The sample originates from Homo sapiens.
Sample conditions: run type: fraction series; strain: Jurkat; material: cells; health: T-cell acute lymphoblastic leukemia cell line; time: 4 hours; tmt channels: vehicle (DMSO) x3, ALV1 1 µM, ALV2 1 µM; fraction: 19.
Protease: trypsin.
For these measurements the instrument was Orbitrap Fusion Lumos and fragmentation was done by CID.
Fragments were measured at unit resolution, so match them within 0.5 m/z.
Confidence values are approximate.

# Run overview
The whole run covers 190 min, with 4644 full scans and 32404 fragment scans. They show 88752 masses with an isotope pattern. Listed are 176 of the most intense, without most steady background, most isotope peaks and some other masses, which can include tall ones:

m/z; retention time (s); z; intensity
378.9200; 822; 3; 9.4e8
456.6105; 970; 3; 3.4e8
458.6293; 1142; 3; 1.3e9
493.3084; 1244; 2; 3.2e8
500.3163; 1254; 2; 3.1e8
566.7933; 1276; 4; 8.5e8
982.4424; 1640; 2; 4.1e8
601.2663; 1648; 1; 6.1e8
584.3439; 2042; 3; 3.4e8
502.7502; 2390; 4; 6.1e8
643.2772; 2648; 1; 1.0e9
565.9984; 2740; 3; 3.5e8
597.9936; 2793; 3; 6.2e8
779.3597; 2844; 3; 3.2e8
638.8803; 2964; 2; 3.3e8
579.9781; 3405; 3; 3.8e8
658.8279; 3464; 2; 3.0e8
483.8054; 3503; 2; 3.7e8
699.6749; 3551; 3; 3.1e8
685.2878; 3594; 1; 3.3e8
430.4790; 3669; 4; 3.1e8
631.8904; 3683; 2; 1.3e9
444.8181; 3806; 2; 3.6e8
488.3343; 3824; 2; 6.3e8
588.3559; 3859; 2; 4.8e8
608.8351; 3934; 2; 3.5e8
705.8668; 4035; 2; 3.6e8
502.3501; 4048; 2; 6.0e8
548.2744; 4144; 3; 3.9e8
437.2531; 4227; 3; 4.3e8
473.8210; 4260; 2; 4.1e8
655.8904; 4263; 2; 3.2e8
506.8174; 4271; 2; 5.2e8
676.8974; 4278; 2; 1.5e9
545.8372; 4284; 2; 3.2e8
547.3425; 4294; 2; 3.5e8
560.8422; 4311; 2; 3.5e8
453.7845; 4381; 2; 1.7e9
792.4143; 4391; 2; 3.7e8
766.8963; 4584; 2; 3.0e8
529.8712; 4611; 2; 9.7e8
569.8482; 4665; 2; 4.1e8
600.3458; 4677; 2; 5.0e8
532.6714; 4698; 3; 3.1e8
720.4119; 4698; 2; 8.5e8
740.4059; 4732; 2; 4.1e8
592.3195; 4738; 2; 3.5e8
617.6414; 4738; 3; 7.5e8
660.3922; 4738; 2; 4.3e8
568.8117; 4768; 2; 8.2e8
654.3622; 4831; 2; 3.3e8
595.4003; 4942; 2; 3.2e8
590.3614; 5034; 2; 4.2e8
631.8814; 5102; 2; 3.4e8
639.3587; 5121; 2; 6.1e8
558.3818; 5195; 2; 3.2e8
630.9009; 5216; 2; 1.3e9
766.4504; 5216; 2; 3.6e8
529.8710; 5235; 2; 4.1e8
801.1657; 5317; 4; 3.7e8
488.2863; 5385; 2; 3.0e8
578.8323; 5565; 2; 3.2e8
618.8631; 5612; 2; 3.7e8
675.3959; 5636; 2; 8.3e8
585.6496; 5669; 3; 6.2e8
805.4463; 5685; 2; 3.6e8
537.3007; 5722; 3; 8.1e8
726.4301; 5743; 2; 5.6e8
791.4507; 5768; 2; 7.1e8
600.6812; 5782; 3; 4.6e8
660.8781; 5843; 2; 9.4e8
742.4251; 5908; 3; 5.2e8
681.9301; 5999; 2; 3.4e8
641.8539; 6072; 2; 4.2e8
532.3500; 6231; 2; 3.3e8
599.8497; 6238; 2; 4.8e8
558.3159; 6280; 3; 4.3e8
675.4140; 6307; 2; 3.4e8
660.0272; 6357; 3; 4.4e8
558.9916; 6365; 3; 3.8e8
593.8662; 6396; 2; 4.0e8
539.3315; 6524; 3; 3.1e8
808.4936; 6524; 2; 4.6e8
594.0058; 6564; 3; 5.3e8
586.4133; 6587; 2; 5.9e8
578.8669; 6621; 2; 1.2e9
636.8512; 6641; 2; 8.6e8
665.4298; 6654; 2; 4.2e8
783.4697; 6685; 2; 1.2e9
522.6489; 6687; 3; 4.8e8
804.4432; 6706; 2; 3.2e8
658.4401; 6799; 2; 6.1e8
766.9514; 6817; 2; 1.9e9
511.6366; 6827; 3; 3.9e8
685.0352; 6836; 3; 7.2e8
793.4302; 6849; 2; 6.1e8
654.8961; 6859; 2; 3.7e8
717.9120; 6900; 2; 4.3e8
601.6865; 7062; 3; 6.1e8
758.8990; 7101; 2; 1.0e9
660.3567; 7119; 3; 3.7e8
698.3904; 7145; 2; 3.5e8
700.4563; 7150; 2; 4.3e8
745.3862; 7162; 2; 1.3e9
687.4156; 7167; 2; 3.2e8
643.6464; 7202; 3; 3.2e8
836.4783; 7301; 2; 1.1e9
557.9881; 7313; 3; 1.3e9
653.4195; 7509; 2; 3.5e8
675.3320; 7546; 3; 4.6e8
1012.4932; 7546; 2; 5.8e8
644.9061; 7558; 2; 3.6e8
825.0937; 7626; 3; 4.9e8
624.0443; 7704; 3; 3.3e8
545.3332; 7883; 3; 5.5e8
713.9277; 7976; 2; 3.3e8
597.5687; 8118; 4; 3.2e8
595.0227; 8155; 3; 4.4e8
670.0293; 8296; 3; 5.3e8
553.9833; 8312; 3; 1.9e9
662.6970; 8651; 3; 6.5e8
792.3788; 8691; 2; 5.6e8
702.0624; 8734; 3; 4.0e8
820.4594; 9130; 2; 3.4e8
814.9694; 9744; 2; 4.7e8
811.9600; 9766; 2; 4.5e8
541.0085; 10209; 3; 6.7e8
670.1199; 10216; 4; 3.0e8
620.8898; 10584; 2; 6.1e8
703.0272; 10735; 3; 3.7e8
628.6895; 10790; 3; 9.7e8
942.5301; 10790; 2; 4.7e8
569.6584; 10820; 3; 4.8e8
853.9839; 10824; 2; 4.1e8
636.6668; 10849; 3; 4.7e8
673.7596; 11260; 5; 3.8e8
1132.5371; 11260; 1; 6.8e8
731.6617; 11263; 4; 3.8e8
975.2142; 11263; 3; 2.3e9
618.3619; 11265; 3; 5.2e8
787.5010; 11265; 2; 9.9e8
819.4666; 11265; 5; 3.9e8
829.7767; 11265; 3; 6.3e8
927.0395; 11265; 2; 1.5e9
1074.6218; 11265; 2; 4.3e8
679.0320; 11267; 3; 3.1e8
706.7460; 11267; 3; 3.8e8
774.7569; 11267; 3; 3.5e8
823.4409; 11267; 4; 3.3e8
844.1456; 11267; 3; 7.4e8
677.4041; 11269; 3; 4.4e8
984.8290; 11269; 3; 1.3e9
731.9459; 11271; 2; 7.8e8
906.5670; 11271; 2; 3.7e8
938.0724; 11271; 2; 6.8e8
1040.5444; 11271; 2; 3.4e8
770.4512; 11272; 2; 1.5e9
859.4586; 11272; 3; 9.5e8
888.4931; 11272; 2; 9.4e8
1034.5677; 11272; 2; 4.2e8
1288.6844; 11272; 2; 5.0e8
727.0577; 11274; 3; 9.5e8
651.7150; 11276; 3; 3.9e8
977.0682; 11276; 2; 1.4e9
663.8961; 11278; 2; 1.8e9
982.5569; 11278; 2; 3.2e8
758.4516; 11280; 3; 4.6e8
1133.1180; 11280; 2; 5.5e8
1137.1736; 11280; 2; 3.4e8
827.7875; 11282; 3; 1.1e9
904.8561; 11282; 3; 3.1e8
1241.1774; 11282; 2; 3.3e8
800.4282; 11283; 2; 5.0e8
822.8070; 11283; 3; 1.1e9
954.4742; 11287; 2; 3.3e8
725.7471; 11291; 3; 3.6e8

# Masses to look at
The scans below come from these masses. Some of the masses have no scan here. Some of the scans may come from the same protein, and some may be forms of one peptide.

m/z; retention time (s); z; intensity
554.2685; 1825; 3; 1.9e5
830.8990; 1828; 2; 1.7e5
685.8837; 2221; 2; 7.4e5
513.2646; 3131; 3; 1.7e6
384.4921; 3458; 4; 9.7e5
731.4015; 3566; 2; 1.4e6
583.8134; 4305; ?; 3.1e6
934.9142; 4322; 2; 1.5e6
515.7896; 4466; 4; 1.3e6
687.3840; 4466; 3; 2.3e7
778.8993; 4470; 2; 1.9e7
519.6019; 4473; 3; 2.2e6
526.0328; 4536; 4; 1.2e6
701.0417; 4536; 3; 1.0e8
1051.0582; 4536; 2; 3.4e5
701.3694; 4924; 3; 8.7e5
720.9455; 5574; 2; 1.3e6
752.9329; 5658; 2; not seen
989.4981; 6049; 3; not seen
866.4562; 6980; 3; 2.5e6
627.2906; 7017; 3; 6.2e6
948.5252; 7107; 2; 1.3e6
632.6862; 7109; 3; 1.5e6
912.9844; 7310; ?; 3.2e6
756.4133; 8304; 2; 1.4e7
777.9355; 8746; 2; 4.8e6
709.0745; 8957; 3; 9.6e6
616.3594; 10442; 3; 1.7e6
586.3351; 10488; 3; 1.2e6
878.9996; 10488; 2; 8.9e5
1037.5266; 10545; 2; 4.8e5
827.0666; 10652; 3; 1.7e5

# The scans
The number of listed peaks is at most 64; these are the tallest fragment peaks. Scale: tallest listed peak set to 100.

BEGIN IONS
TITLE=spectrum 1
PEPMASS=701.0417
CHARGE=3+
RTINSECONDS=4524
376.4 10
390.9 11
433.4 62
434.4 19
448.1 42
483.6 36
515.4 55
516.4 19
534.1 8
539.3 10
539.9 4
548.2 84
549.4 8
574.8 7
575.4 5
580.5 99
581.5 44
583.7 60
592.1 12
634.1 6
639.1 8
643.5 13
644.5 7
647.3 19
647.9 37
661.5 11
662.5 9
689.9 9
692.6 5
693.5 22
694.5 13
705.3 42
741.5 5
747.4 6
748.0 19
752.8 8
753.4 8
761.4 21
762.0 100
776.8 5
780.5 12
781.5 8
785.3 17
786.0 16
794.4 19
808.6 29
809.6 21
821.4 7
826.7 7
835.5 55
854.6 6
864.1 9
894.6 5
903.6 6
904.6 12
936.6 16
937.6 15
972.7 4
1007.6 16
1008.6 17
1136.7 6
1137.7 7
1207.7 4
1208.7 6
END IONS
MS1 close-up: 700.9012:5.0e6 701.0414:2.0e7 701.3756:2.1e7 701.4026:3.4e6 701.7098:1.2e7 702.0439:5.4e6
Peak labels:
376.4,y1
390.9,b5++
433.4,y2
434.4,y2 M+1
448.1,b6++
483.6,b7++
515.4,b3
516.4,b3 M+1
548.2,b8++
580.5,y3
581.5,y3 M+1
583.7,b9++
643.5,b4
644.5,b4 M+1
647.3,b10++
661.5,y10++
693.5,y4
694.5,y4 M+1
705.3,b11++
761.4,b12++
780.5,b5
781.5,b5 M+1
808.6,y5
854.6,b14-H2O++
894.6,b6
936.6,y6
1007.6,y7
1136.7,y8
1207.7,y9
Suggested sequence: [+229.1629]-AVDQHNAEAQDIFGK[+229.1629] [99%]
Protein: Kinesin-like protein KIF11 (KIF11, P52732)

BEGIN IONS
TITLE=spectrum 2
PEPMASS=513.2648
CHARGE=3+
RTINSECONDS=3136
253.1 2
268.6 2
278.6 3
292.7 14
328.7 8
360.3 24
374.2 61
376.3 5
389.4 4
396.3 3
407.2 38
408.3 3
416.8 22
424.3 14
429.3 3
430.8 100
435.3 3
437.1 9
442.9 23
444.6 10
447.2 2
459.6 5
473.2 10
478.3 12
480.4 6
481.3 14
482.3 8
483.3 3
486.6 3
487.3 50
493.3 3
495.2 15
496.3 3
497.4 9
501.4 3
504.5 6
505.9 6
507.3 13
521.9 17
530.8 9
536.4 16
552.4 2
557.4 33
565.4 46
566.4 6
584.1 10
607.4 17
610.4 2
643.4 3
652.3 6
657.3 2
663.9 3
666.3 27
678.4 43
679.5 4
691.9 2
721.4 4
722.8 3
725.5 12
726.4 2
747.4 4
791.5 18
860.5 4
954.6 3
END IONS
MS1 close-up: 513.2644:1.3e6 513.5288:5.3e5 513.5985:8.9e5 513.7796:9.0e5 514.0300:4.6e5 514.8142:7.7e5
Peak labels:
253.1,y2
292.7,b3++
374.2,b4++
407.2,y4
408.3,y4 M+1
424.3,b2
430.8,b5++
478.3,y5
487.3,b6++
507.3,prec-H2O+++
521.9,b7-H2O++
530.8,b7++
557.4,b8-H2O++ or y10++
565.4,y6
643.4,b10++
678.4,y7
679.5,y7 M+1
691.9,b11++
747.4,b4
791.5,y8
860.5,b5
954.6,y9
Suggested sequence: [+229.1629]-GHC[+57.0215]YLLSAPGPH [99%]
Protein: GTPase IMAP family member 1 (GIMAP1, Q8WWP7)

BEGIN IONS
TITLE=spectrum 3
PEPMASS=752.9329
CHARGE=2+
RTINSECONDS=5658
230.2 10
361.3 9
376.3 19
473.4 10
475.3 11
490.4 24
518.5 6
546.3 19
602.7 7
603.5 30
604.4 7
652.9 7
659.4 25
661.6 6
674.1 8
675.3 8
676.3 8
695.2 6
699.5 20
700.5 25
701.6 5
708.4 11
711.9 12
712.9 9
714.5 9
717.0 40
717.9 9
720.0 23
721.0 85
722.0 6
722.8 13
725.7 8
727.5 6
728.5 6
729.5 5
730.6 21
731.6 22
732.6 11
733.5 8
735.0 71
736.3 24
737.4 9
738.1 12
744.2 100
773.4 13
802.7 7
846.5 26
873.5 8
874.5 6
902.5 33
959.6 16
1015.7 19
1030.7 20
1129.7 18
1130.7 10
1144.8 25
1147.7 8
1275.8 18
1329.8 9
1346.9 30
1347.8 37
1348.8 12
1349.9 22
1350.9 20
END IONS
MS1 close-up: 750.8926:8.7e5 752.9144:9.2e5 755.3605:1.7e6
Peak labels:
361.3,b1
376.3,y1
473.4,y2-NH3
475.3,b2
490.4,y2
518.5,a3
546.3,b3
603.5,y3
604.4,y3 M+1
659.4,b4
714.5,y4-H2O
744.2,prec-H2O++
773.4,b5
846.5,y5
902.5,b6
959.6,y6
1015.7,b7
1030.7,y7
1129.7,b8
1130.7,b8 M+1
1144.8,y8
Suggested sequence: [+229.1629]-MNALNEINK[+229.1629] [99%]
Protein: Ubiquitin carboxyl-terminal hydrolase 9Y (USP9Y, O00507)

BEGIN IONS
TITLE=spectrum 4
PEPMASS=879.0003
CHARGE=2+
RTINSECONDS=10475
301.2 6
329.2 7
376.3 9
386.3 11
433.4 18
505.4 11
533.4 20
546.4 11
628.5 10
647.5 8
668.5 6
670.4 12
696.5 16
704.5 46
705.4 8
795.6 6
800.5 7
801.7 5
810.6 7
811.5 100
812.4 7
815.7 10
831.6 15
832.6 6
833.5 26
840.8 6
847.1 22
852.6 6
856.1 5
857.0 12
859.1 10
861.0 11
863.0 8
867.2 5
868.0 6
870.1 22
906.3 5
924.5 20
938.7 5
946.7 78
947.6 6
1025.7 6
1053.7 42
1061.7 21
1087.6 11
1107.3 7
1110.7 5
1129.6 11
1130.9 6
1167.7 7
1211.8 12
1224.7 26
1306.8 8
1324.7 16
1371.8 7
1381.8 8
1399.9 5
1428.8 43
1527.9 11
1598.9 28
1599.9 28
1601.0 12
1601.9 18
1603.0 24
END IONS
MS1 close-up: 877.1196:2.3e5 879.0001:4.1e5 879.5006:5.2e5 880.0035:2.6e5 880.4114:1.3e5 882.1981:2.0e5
Peak labels:
301.2,a1
329.2,b1
376.3,y1
386.3,b2
433.4,y2
505.4,a3
533.4,b3
546.4,y3
647.5,y4
668.5,a4
696.5,b4
704.5,y5
705.4,y5 M+1
811.5,b5
812.4,b5 M+1
833.5,y6
870.1,prec-H2O++
924.5,b6
946.7,y7
947.6,y7 M+1
1053.7,b7
1061.7,y8
1110.7,b8
1211.8,b9
1224.7,y9
1306.8,b10-H2O
1324.7,b10
1371.8,y10
1381.8,b11
1428.8,y11
Suggested sequence: [+229.1629]-VGFYDIEGTLGK[+229.1629] [99%]
Protein: Serine/threonine-protein kinase SIK2 (SIK2, Q9H0K1)

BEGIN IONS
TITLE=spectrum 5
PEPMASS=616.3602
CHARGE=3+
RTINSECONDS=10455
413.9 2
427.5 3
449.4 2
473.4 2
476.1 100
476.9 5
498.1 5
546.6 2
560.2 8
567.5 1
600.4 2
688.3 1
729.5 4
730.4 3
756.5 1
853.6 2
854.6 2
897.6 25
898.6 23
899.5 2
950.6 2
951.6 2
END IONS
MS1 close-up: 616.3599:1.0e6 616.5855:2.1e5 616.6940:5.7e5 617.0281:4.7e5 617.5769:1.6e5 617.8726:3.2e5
Peak labels:
413.9,b6++
427.5,y5++
449.4,b7++
473.4,y2
476.1,y6++
498.1,b8++
560.2,y8++
729.5,b5
756.5,y4
853.6,y5
897.6,b7
950.6,y6
Suggested sequence: [+229.1629]-APPSFPAPPPWPK[+229.1629] [90%]
Protein: Fibrosin-1-like protein (FBRSL1, Q9HCM7)

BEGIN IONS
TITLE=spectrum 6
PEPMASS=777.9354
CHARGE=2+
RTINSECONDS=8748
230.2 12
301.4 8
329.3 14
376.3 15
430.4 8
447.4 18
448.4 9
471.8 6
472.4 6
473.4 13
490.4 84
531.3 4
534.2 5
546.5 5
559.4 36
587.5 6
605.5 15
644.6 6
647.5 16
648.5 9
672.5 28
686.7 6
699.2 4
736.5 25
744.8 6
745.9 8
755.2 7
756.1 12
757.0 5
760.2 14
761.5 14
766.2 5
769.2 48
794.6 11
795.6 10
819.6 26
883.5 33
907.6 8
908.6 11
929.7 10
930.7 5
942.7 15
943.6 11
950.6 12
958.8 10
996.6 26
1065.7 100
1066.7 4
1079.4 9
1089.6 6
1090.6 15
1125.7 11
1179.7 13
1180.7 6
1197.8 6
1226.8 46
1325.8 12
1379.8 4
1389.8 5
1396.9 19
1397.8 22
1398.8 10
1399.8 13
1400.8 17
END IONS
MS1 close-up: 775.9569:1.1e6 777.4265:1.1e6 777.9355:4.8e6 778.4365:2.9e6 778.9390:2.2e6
Peak labels:
301.4,a1
329.3,b1
376.3,y1
430.4,b2
472.4,y2-H2O
473.4,y2-NH3
490.4,y2
531.3,a3
559.4,b3
587.5,y3-H2O
605.5,y3
644.6,a4
672.5,b4
736.5,y4
769.2,prec-H2O++
819.6,b5
883.5,y5
950.6,b6
996.6,y6
1065.7,b7
1066.7,b7 M+1
1125.7,y7
1179.7,b8
1180.7,b8 M+1
1226.8,y8
Suggested sequence: [+229.1629]-VTELFMDNK[+229.1629] [99%]
Protein: Kinesin-like protein KIF11 (KIF11, P52732)

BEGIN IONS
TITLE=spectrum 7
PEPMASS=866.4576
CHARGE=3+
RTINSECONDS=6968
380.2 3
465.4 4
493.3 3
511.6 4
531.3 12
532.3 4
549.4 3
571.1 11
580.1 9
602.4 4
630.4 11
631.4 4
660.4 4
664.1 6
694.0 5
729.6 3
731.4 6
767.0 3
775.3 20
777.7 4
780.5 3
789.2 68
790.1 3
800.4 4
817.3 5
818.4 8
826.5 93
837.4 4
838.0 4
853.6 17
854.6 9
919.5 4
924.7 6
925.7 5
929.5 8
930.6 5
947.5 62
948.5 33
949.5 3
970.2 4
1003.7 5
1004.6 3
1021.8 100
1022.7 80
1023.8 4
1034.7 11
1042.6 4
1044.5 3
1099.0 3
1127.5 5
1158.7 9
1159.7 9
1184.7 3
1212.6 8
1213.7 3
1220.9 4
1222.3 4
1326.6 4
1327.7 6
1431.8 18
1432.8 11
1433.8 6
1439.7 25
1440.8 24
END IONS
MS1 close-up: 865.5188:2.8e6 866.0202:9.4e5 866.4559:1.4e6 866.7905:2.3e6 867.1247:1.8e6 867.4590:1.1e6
Peak labels:
511.6,y10++
531.3,b3
532.3,b3 M+1
580.1,y11++
660.4,b4
731.4,b5
777.7,y16++
789.2,b14++
800.4,b6-H2O
818.4,b6
826.5,y17++
837.4,b15++
853.6,y8
854.6,y8 M+1
919.5,a7
924.7,y9
929.5,b7-H2O
930.6,b7-H2O M+1
947.5,b7
948.5,b7 M+1
1003.7,y10-H2O
1021.8,y10
1022.7,y10 M+1
1044.5,b8
1158.7,y11
1212.6,b10
1213.7,b10 M+1
1326.6,b12
1439.7,b13
1440.8,b13 M+1
Suggested sequence: [+229.1629]-GEDEASEPPAGGLHPAPLQLGLGR [99%]
Protein: Fibrosin-1-like protein (FBRSL1, Q9HCM7)

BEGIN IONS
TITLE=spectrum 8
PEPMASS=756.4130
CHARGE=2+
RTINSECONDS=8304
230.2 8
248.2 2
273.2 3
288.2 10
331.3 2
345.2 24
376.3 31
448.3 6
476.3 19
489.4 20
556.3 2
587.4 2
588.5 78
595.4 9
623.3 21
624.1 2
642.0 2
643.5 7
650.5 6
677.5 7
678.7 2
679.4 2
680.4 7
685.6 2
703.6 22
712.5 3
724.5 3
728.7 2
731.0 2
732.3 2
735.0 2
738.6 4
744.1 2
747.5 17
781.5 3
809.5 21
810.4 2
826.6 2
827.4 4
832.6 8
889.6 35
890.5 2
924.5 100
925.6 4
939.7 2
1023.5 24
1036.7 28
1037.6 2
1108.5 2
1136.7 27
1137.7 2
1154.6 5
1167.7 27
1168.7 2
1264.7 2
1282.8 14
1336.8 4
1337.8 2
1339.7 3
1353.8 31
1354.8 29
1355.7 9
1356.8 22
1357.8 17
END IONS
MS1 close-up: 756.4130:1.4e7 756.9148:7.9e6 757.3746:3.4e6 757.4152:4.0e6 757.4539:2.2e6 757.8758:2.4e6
Peak labels:
345.2,b1
376.3,y1
448.3,a2
476.3,b2
489.4,y2
588.5,y3
595.4,a3
623.3,b3
624.1,b3 M+1
680.4,b4
685.6,y4-H2O
703.6,y4
747.5,prec-H2O++
781.5,a5
809.5,b5
810.4,b5 M+1
832.6,y5
889.6,y6
890.5,y6 M+1
924.5,b6
925.6,b6 M+1
1023.5,b7
1036.7,y7
1037.6,y7 M+1
1136.7,b8
1137.7,b8 M+1
1167.7,y8
1168.7,y8 M+1
Suggested sequence: [+229.1629]-DMFGEDVLK[+229.1629] [99%]
Protein: GTPase IMAP family member 1 (GIMAP1, Q8WWP7)

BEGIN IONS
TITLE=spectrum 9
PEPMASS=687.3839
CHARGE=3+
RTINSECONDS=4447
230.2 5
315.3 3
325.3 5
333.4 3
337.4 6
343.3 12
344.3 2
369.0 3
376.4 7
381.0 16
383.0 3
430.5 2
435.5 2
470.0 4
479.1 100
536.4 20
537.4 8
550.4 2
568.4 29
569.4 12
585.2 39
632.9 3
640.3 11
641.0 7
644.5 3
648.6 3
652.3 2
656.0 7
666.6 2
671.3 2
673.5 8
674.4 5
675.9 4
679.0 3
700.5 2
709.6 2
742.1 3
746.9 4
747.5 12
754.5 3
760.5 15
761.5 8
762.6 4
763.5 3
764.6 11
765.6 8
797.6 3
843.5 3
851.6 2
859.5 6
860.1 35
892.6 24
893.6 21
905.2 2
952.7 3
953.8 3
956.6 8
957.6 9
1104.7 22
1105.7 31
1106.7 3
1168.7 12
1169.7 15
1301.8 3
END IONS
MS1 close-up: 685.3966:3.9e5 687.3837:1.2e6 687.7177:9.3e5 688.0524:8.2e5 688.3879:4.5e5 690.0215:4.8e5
Peak labels:
315.3,a1
337.4,y3++
343.3,b1
376.4,y1
381.0,y4++
430.5,y5++
479.1,y6++
536.4,y2
537.4,y2 M+1
550.4,b3-H2O
568.4,b3
569.4,b3 M+1
585.2,y8++
640.3,y9-NH3++ or y9-H2O++
673.5,y3
674.4,y3 M+1
760.5,y4
761.5,y4 M+1
764.6,b5
892.6,b6
956.6,y6
1104.7,b8
1168.7,y8
Suggested sequence: [+229.1629]-LPQPVQPDPVSHC[+57.0215]K[+229.1629] [99%]
Protein: Integrin beta-1 (ITGB1, P05556)

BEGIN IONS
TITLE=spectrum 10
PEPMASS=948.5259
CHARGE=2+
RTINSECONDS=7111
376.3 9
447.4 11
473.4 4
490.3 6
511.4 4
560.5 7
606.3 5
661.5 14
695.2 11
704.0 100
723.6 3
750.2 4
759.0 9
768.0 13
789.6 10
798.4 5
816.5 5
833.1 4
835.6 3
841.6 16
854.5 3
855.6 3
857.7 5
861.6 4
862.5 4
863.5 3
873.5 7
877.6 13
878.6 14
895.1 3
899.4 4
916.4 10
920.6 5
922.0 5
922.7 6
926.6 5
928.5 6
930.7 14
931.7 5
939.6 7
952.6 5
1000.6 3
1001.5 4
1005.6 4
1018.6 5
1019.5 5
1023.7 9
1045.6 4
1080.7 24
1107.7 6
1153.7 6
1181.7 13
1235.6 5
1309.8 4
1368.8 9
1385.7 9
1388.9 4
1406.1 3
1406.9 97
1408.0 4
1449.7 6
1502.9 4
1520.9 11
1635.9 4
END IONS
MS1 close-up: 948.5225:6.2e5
Peak labels:
376.3,y1
447.4,y2
473.4,b4-NH3
490.3,b4
560.5,y3
661.5,y4
695.2,y11-H2O++
704.0,y11++
759.0,y12-H2O++
768.0,y12++
789.6,y5
816.5,b7
841.6,y13++
855.6,b8-H2O
873.5,b8
926.6,b9-H2O
939.6,prec-H2O++
952.6,y6
1005.6,y7-H2O
1023.7,y7
1080.7,y8
1107.7,b10
1181.7,y9
1235.6,b11
1309.8,y10
1388.9,y11-H2O
1406.9,y11
1408.0,y11 M+1
1449.7,b13
1502.9,b14-H2O
1520.9,b14
Suggested sequence: TLFQPQTGAYQTLAK[+229.1629] [99%]
Protein: Protein transport protein Sec24C (SEC24C, P53992)

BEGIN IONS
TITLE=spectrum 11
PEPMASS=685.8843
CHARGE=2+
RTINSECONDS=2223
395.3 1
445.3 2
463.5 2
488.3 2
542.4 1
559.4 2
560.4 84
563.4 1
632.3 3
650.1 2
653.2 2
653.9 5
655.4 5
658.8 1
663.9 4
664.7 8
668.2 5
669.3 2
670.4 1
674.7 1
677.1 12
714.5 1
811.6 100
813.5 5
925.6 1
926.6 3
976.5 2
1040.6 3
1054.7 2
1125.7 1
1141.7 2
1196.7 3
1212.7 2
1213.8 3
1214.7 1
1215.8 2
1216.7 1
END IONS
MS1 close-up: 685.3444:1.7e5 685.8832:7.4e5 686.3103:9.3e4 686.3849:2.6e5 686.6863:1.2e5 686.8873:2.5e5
Peak labels:
542.4,b3-H2O
560.4,b3
677.1,prec-H2O++
811.6,y8
813.5,b6
1040.6,y10
1054.7,b8
1196.7,b10
Suggested sequence: [+229.1629]-TNDPGVLQAAR [99%]
Protein: Cystatin-F (CST7, O76096)

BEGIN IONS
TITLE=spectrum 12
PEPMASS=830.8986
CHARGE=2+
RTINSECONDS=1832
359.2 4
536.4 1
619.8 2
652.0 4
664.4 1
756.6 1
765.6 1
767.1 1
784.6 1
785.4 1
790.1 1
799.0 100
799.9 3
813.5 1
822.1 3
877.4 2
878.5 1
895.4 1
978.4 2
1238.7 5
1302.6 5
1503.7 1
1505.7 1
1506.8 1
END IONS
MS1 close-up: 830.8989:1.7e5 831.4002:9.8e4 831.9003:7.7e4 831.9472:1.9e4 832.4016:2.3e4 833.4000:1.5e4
Peak labels:
536.4,y2
652.0,y8++
664.4,y3
822.1,prec-H2O++
1302.6,y8
Suggested sequence: [+229.1629]-EPYM[+15.9949]C[+57.0215]AQC[+57.0215]K[+229.1629] [90%]
Protein: Transcriptional repressor p66-alpha (GATAD2A, Q86YP4)

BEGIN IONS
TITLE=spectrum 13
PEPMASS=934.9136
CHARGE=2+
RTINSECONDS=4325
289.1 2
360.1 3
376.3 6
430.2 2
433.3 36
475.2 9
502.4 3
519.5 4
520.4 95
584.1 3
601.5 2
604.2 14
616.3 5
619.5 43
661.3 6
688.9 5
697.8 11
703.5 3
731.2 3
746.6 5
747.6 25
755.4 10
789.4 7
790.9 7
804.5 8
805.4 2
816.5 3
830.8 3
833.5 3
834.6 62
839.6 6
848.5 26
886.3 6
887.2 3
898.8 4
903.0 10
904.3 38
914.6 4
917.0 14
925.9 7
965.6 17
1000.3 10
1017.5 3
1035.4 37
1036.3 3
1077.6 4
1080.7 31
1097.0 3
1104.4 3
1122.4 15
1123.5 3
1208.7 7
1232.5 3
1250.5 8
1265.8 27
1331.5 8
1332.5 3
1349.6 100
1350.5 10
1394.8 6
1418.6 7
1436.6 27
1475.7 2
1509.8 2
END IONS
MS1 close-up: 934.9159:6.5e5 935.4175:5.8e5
Peak labels:
289.1,b2
360.1,b3
376.3,y1
433.3,y2
475.2,b4
502.4,y3-H2O
520.4,y3
601.5,y4-H2O
604.2,b5
619.5,y4
661.3,b6
697.8,y11++
747.6,y5
755.4,y12++
789.4,b7
790.9,y13++
816.5,y6-H2O
834.6,y6
848.5,y14++
886.3,b8-H2O
887.2,b8-H2O M+1
904.3,b8
965.6,y7
1017.5,b9-H2O
1035.4,b9
1036.3,b9 M+1
1080.7,y8
1104.4,b10-H2O
1122.4,b10
1123.5,b10 M+1
1208.7,y9
1232.5,b11-H2O
1250.5,b11
1265.8,y10
1331.5,b12-H2O
1349.6,b12
1350.5,b12 M+1
1394.8,y11
1418.6,b13-H2O
1436.6,b13
1475.7,b14-H2O
1509.8,y12
Suggested sequence: [+42.0106]-MDADEGQDMSQVSGK[+229.1629] [99%]
Protein: DNA-binding protein Ikaros (IKZF1, Q13422)

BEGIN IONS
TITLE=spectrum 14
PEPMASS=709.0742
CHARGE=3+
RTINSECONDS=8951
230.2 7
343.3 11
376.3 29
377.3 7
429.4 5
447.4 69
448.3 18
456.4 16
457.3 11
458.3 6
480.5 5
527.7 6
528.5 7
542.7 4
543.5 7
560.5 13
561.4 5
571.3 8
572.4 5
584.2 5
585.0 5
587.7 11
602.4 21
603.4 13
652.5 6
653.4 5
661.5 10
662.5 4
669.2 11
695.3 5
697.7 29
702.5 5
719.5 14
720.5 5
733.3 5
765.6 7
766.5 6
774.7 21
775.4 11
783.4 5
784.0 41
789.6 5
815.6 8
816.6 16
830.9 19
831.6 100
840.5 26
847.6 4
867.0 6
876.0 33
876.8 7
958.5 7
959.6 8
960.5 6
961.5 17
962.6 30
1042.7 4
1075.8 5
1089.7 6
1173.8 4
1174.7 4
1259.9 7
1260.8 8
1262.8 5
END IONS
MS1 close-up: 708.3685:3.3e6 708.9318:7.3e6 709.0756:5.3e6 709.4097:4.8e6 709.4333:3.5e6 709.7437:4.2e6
Relative to scan 10, the neutral mass is about 229.16 Da heavier. Shared peaks include scan 10's y1, y2, y3, y4 and y5. Moved by the same mass: scan 10's b4 to 719.5.
Peak labels:
376.3,y1
377.3,y1 M+1
429.4,y2-H2O
447.4,y2
448.3,y2 M+1
560.5,y3
561.4,y3 M+1
587.7,b9++
661.5,y4
662.5,y4 M+1
669.2,b10++
702.5,b4-NH3
719.5,b4
720.5,b4 M+1
774.7,b12-H2O++
783.4,b12++
789.6,y5
816.6,b5
830.9,b13-H2O++
1173.8,b9
Suggested sequence: [+229.1629]-TLFQPQTGAYQTLAK[+229.1629] [99%]
Protein: Protein transport protein Sec24C (SEC24C, P53992)

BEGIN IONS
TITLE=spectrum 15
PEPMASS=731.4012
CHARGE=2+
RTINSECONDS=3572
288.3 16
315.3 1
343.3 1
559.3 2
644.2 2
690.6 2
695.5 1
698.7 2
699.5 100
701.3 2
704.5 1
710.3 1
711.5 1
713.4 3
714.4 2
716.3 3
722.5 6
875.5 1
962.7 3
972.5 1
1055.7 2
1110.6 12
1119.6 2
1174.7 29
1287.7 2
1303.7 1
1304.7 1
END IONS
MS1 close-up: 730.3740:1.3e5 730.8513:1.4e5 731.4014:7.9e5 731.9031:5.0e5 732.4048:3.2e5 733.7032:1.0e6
Peak labels:
288.3,y2
315.3,a1
343.3,b1
699.5,b4-H2O
722.5,prec-H2O++
875.5,b6
962.7,b7
1174.7,b9
1287.7,b10
Suggested sequence: [+229.1629]-IM[+15.9949]VQSASPDIR [99%]
Protein: Kinesin-like protein KIF13B (KIF13B, Q9NQT8)

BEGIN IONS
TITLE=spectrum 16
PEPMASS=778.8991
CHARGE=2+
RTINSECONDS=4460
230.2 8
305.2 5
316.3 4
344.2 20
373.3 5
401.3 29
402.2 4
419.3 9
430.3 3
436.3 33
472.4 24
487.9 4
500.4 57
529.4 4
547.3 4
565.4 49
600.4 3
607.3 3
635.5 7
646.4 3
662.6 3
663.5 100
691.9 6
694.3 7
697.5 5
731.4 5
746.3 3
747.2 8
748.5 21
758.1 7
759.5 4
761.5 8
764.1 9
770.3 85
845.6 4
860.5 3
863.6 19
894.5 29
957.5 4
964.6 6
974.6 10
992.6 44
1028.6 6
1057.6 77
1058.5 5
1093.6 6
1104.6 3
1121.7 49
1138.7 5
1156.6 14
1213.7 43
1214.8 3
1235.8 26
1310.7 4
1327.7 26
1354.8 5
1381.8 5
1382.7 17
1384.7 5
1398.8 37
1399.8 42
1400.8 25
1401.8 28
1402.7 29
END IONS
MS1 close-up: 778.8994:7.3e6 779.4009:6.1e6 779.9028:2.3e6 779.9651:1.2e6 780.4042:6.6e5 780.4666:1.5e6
Peak labels:
305.2,y2-NH3
316.3,a1
344.2,b1
373.3,a2
401.3,b2
402.2,b2 M+1
419.3,y3-NH3
436.3,y3
472.4,a3
500.4,b3
529.4,y8++
547.3,y4-H2O
565.4,y4
635.5,a4
646.4,b4-NH3
663.5,b4
694.3,y5
748.5,a5
759.5,b5-NH3
770.3,prec-H2O++
845.6,b6-H2O
863.6,b6
894.5,y7
964.6,a7
974.6,b7-H2O
992.6,b7
1057.6,y8
1058.5,y8 M+1
1093.6,a8
1104.6,b8-NH3
1121.7,b8
1138.7,y9-H2O
1156.6,y9
1213.7,y10
1214.8,y10 M+1
1235.8,b9
1354.8,a10
1382.7,b10
Suggested sequence: [+229.1629]-NGVYISEENFR [99%]
Protein: Kinesin-like protein KIF11 (KIF11, P52732)

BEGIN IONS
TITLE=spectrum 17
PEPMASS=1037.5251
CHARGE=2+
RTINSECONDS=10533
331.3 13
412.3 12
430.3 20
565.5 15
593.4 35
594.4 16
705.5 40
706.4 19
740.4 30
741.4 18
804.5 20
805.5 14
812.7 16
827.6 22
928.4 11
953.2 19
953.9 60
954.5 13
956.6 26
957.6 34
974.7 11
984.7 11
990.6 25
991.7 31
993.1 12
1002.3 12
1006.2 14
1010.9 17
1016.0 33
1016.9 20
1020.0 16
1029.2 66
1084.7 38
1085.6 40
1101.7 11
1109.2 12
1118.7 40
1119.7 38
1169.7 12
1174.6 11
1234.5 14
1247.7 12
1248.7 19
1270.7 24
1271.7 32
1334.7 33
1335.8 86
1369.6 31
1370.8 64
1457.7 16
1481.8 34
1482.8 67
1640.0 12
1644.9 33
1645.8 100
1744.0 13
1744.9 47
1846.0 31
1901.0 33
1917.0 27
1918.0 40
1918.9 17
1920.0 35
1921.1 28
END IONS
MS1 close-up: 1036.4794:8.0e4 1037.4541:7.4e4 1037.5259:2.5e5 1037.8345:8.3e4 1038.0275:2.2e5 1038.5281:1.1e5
Peak labels:
331.3,b1
412.3,b2-H2O
430.3,b2
565.5,a3
593.4,b3
594.4,b3 M+1
705.5,y6
706.4,y6 M+1
740.4,b4
741.4,b4 M+1
804.5,y7
827.6,b5
956.6,b6
990.6,y8
1084.7,b7
1118.7,y9
1247.7,y10
1270.7,b8
1334.7,y11
1369.6,b9
1481.8,y12
1640.0,b12-NH3
1644.9,y13
1744.0,y14
Suggested sequence: [+229.1629]-TVYFSEQWVSSLNER [99%]
Protein: Kinesin-like protein KIF11 (KIF11, P52732)

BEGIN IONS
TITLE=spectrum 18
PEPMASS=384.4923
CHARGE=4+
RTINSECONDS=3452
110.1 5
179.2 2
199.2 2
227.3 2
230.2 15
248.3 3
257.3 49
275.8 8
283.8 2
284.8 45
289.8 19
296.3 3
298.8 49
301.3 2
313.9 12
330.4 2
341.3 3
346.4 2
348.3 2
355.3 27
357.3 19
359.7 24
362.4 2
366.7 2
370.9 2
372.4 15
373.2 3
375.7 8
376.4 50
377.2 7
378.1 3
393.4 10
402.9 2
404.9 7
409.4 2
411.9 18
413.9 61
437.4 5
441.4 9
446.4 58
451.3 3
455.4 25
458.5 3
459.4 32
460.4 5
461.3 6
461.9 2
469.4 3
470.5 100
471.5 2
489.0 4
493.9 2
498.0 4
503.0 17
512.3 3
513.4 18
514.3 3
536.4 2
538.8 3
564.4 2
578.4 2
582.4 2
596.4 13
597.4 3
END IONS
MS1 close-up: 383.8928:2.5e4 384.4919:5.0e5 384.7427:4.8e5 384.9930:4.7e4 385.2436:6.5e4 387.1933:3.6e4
Peak labels:
110.1,imm H
230.2,b3++
257.3,y2++
298.8,b4++
313.9,y3++ or y6+++
355.3,b5++
357.3,y4++
359.7,y7+++
372.4,b2
373.2,b2 M+1
376.4,y1
377.2,y1 M+1
411.9,b6++
413.9,y5++
441.4,b3-H2O
446.4,b7-H2O++
455.4,b7++
459.4,b3
460.4,b3 M+1
470.5,y6++
503.0,b8-H2O++
513.4,y2
514.3,y2 M+1
596.4,b4
597.4,b4 M+1
Suggested sequence: [+229.1629]-AASHLLSIHK[+229.1629] [99%]
Protein: Gem-associated protein 5 (GEMIN5, Q8TEQ6)

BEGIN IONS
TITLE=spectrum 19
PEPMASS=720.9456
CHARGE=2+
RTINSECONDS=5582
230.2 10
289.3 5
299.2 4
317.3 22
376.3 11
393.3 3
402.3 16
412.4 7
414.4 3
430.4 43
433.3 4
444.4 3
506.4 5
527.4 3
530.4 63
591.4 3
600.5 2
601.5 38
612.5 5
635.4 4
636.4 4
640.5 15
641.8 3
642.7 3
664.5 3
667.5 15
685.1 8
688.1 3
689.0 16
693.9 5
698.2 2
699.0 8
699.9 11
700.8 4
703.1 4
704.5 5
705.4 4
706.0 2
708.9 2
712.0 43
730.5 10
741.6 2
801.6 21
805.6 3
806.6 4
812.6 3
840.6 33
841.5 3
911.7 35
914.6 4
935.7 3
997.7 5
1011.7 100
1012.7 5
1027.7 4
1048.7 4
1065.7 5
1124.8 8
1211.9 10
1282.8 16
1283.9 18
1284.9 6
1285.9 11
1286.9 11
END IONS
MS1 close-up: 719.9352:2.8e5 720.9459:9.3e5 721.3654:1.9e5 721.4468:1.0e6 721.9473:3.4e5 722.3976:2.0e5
Peak labels:
289.3,a1
317.3,b1
376.3,y1
402.3,a2
412.4,b2-H2O
430.4,b2
433.3,y2
506.4,y8++
527.4,b3
530.4,y3
601.5,y4
612.5,a4
640.5,b4
712.0,prec-H2O++
730.5,y5
801.6,y6
812.6,a6
840.6,b6
841.5,b6 M+1
911.7,b7
914.6,y7
1011.7,y8
1012.7,y8 M+1
1065.7,b9
1124.8,y9
Suggested sequence: [+229.1629]-SLPIAEAPGK[+229.1629] [99%]
Protein: Protein transport protein Sec24C (SEC24C, P53992)

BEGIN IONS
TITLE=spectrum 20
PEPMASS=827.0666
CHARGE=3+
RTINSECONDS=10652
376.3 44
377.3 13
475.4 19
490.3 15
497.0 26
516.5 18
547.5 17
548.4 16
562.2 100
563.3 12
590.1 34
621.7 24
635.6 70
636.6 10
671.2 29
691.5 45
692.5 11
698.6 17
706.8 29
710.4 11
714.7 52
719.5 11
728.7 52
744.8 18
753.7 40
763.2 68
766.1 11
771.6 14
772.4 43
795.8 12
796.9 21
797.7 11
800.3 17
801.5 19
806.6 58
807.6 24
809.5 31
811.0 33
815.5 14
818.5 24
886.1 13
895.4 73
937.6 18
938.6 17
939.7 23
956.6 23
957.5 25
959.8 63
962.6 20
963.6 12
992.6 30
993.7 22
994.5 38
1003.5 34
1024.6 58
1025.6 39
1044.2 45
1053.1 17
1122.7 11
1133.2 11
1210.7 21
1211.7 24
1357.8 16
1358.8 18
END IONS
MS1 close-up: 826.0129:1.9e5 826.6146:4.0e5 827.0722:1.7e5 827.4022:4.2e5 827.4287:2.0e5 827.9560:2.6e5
Peak labels:
376.3,y1
377.3,y1 M+1
475.4,y2
547.5,b3
562.2,b7++
635.6,b8++
691.5,y4
710.4,b4
719.5,b9-H2O++
728.7,b9++
806.6,y5
807.6,y5 M+1
895.4,b12++
937.6,y6
959.8,b13++
962.6,b6
963.6,b6 M+1
1024.6,y7
1025.6,y7 M+1
1122.7,b7
1210.7,y8
1357.8,y9
Suggested sequence: [+229.1629]-VFAYDHC[+57.0215]FWSMDESVK[+229.1629] [99%]
Protein: Kinesin-like protein KIF13B (KIF13B, Q9NQT8)

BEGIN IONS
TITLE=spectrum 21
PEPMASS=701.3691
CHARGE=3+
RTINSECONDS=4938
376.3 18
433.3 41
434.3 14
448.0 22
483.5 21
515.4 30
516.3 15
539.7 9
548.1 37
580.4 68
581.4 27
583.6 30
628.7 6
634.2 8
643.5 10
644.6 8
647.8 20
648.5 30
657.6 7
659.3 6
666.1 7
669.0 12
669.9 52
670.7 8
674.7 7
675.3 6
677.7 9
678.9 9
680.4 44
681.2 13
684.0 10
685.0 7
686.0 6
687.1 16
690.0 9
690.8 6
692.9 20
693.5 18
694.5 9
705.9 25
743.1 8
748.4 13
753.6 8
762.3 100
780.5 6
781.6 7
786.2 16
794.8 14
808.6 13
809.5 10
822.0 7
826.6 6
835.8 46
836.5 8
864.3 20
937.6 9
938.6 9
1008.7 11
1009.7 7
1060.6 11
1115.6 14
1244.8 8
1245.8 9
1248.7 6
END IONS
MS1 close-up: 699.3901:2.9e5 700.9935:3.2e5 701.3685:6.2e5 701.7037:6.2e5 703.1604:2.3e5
Against scan 1, the neutral mass is about 0.98 Da heavier. Shared peaks include scan 1's b8++, b9++, b10++, y1, y2, y3, y4 and y5.
Peak labels:
376.3,y1
433.3,y2
434.3,y2 M+1
448.0,b6++
483.5,b7++
515.4,b3
548.1,b8++
580.4,y3
581.4,y3 M+1
583.6,b9++
643.5,b4
647.8,b10++
693.5,y4
694.5,y4 M+1
762.3,b12++
780.5,b5
794.8,y12++
808.6,y5
826.6,b13-H2O++
835.8,b13++
864.3,b14++
937.6,y6
1008.7,y7
1009.7,y7 M+1
Suggested sequence: [+229.1629]-AVDQHNAEAQ[+0.9840]DIFGK[+229.1629] [60%] / [+229.1629]-AVDQHN[+0.9840]AEAQDIFGK[+229.1629] [25%] / [+229.1629]-AVDQ[+0.9840]HNAEAQDIFGK[+229.1629] [5%]
The doubt is over which residue is modified.
Protein: Kinesin-like protein KIF11 (KIF11, P52732)

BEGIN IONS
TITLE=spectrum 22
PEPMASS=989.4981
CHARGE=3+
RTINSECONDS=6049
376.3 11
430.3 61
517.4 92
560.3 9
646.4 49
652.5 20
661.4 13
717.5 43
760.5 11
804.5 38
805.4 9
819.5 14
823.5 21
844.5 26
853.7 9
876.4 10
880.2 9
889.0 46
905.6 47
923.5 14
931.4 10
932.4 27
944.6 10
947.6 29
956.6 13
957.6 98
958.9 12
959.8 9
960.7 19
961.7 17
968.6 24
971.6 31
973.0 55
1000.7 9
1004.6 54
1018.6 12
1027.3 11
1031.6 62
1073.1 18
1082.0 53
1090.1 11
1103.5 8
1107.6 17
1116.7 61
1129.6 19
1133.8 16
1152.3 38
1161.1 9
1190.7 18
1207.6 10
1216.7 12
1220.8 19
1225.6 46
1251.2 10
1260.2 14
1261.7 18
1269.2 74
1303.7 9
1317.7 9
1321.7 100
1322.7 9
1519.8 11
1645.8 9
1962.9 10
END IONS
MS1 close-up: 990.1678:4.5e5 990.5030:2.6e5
Peak labels:
430.3,y4
517.4,y5
560.3,b4
646.4,y6
661.4,b5
717.5,y7
760.5,b14++
804.5,y8
805.4,y8 M+1
819.5,b7
823.5,y17++
844.5,b16-H2O++
853.7,b16++
880.2,b17-H2O++
889.0,b17++
905.6,y9
923.5,b18-H2O++
932.4,b18++
947.6,b8
973.0,b19-H2O++
1000.7,b9-H2O
1004.6,y10
1018.6,b9
1031.6,b20++
1073.1,b21-H2O++
1082.0,b21++
1116.7,b22-H2O++ or b10-NH3
1133.8,b10
1152.3,b23-H2O++
1161.1,b23++
1190.7,y12
1216.7,b24-H2O++
1220.8,b11
1225.6,b24++
1260.2,b25-H2O++
1261.7,y13
1269.2,b25++
1303.7,b12-H2O
1317.7,b26++
1321.7,b12
1322.7,b12 M+1
1519.8,b14
1645.8,y17
Suggested sequence: [+229.1629]-GTTATSAQAN[+0.9840]STPTSVASVVTSAESPASR [95%]
Protein: Transcriptional repressor p66-alpha (GATAD2A, Q86YP4)

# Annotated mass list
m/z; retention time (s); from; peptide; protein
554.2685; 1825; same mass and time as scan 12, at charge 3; [+229.1629]-EPYM[+15.9949]C[+57.0215]AQC[+57.0215]K[+229.1629]; GATAD2A
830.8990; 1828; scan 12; [+229.1629]-EPYM[+15.9949]C[+57.0215]AQC[+57.0215]K[+229.1629]; GATAD2A
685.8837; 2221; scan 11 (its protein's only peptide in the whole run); [+229.1629]-TNDPGVLQAAR; CST7 (rests on one peptide)
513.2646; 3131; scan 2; [+229.1629]-GHC[+57.0215]YLLSAPGPH; GIMAP1
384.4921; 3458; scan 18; [+229.1629]-AASHLLSIHK[+229.1629]; GEMIN5
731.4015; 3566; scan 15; [+229.1629]-IM[+15.9949]VQSASPDIR; KIF13B
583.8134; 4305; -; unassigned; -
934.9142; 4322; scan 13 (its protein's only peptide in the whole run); [+42.0106]-MDADEGQDMSQVSGK[+229.1629]; IKZF1 (rests on one peptide)
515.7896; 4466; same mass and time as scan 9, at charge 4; [+229.1629]-LPQPVQPDPVSHC[+57.0215]K[+229.1629]; ITGB1
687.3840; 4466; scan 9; [+229.1629]-LPQPVQPDPVSHC[+57.0215]K[+229.1629]; ITGB1
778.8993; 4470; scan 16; [+229.1629]-NGVYISEENFR; KIF11
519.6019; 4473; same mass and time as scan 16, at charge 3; [+229.1629]-NGVYISEENFR; KIF11
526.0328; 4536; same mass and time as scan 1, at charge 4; [+229.1629]-AVDQHNAEAQDIFGK[+229.1629]; KIF11
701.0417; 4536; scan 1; [+229.1629]-AVDQHNAEAQDIFGK[+229.1629]; KIF11
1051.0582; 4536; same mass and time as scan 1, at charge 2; [+229.1629]-AVDQHNAEAQDIFGK[+229.1629]; KIF11
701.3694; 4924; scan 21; [+229.1629]-AVDQHNAEAQ[+0.9840]DIFGK[+229.1629] (site uncertain); KIF11
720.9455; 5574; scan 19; [+229.1629]-SLPIAEAPGK[+229.1629]; SEC24C
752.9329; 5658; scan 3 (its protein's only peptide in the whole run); [+229.1629]-MNALNEINK[+229.1629]; USP9Y (rests on one peptide)
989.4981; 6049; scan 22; [+229.1629]-GTTATSAQAN[+0.9840]STPTSVASVVTSAESPASR; GATAD2A
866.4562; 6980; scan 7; [+229.1629]-GEDEASEPPAGGLHPAPLQLGLGR; FBRSL1
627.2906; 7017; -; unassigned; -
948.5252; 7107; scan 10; TLFQPQTGAYQTLAK[+229.1629]; SEC24C
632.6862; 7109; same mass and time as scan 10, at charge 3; TLFQPQTGAYQTLAK[+229.1629]; SEC24C
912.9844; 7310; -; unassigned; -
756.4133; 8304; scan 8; [+229.1629]-DMFGEDVLK[+229.1629]; GIMAP1
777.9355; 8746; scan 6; [+229.1629]-VTELFMDNK[+229.1629]; KIF11
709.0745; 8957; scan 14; [+229.1629]-TLFQPQTGAYQTLAK[+229.1629]; SEC24C
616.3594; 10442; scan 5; [+229.1629]-APPSFPAPPPWPK[+229.1629]; FBRSL1
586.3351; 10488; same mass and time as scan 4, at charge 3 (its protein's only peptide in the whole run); [+229.1629]-VGFYDIEGTLGK[+229.1629]; SIK2 (rests on one peptide)
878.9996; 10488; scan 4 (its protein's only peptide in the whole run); [+229.1629]-VGFYDIEGTLGK[+229.1629]; SIK2 (rests on one peptide)
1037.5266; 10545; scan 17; [+229.1629]-TVYFSEQWVSSLNER; KIF11
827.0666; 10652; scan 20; [+229.1629]-VFAYDHC[+57.0215]FWSMDESVK[+229.1629]; KIF13B

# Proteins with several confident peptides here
- Scans 1, 6, 16, 17 and 21: 4 peptides of Kinesin-like protein KIF11 (KIF11, P52732). These scans cover residues 396-406, 436-444, 522-536 and 826-840 of its 1056 residues.
- Scans 2 and 8: 2 peptides of GTPase IMAP family member 1 (GIMAP1, Q8WWP7). These scans cover residues 102-113 and 137-145 of its 306 residues.
- Scans 5 and 7: 2 peptides of Fibrosin-1-like protein (FBRSL1, Q9HCM7). These scans cover residues 739-751 and 862-885 of its 1045 residues.
- Scans 10, 14 and 19: 2 peptides of Protein transport protein Sec24C (SEC24C, P53992). These scans cover residues 645-654 and 671-685 of its 1094 residues.
- Scans 12 and 22: 2 peptides of Transcriptional repressor p66-alpha (GATAD2A, Q86YP4). These scans cover residues 316-344 and 413-421 of its 633 residues.
- Scans 15 and 20: 2 peptides of Kinesin-like protein KIF13B (KIF13B, Q9NQT8). These scans cover residues 55-70 and 1491-1501 of its 1826 residues.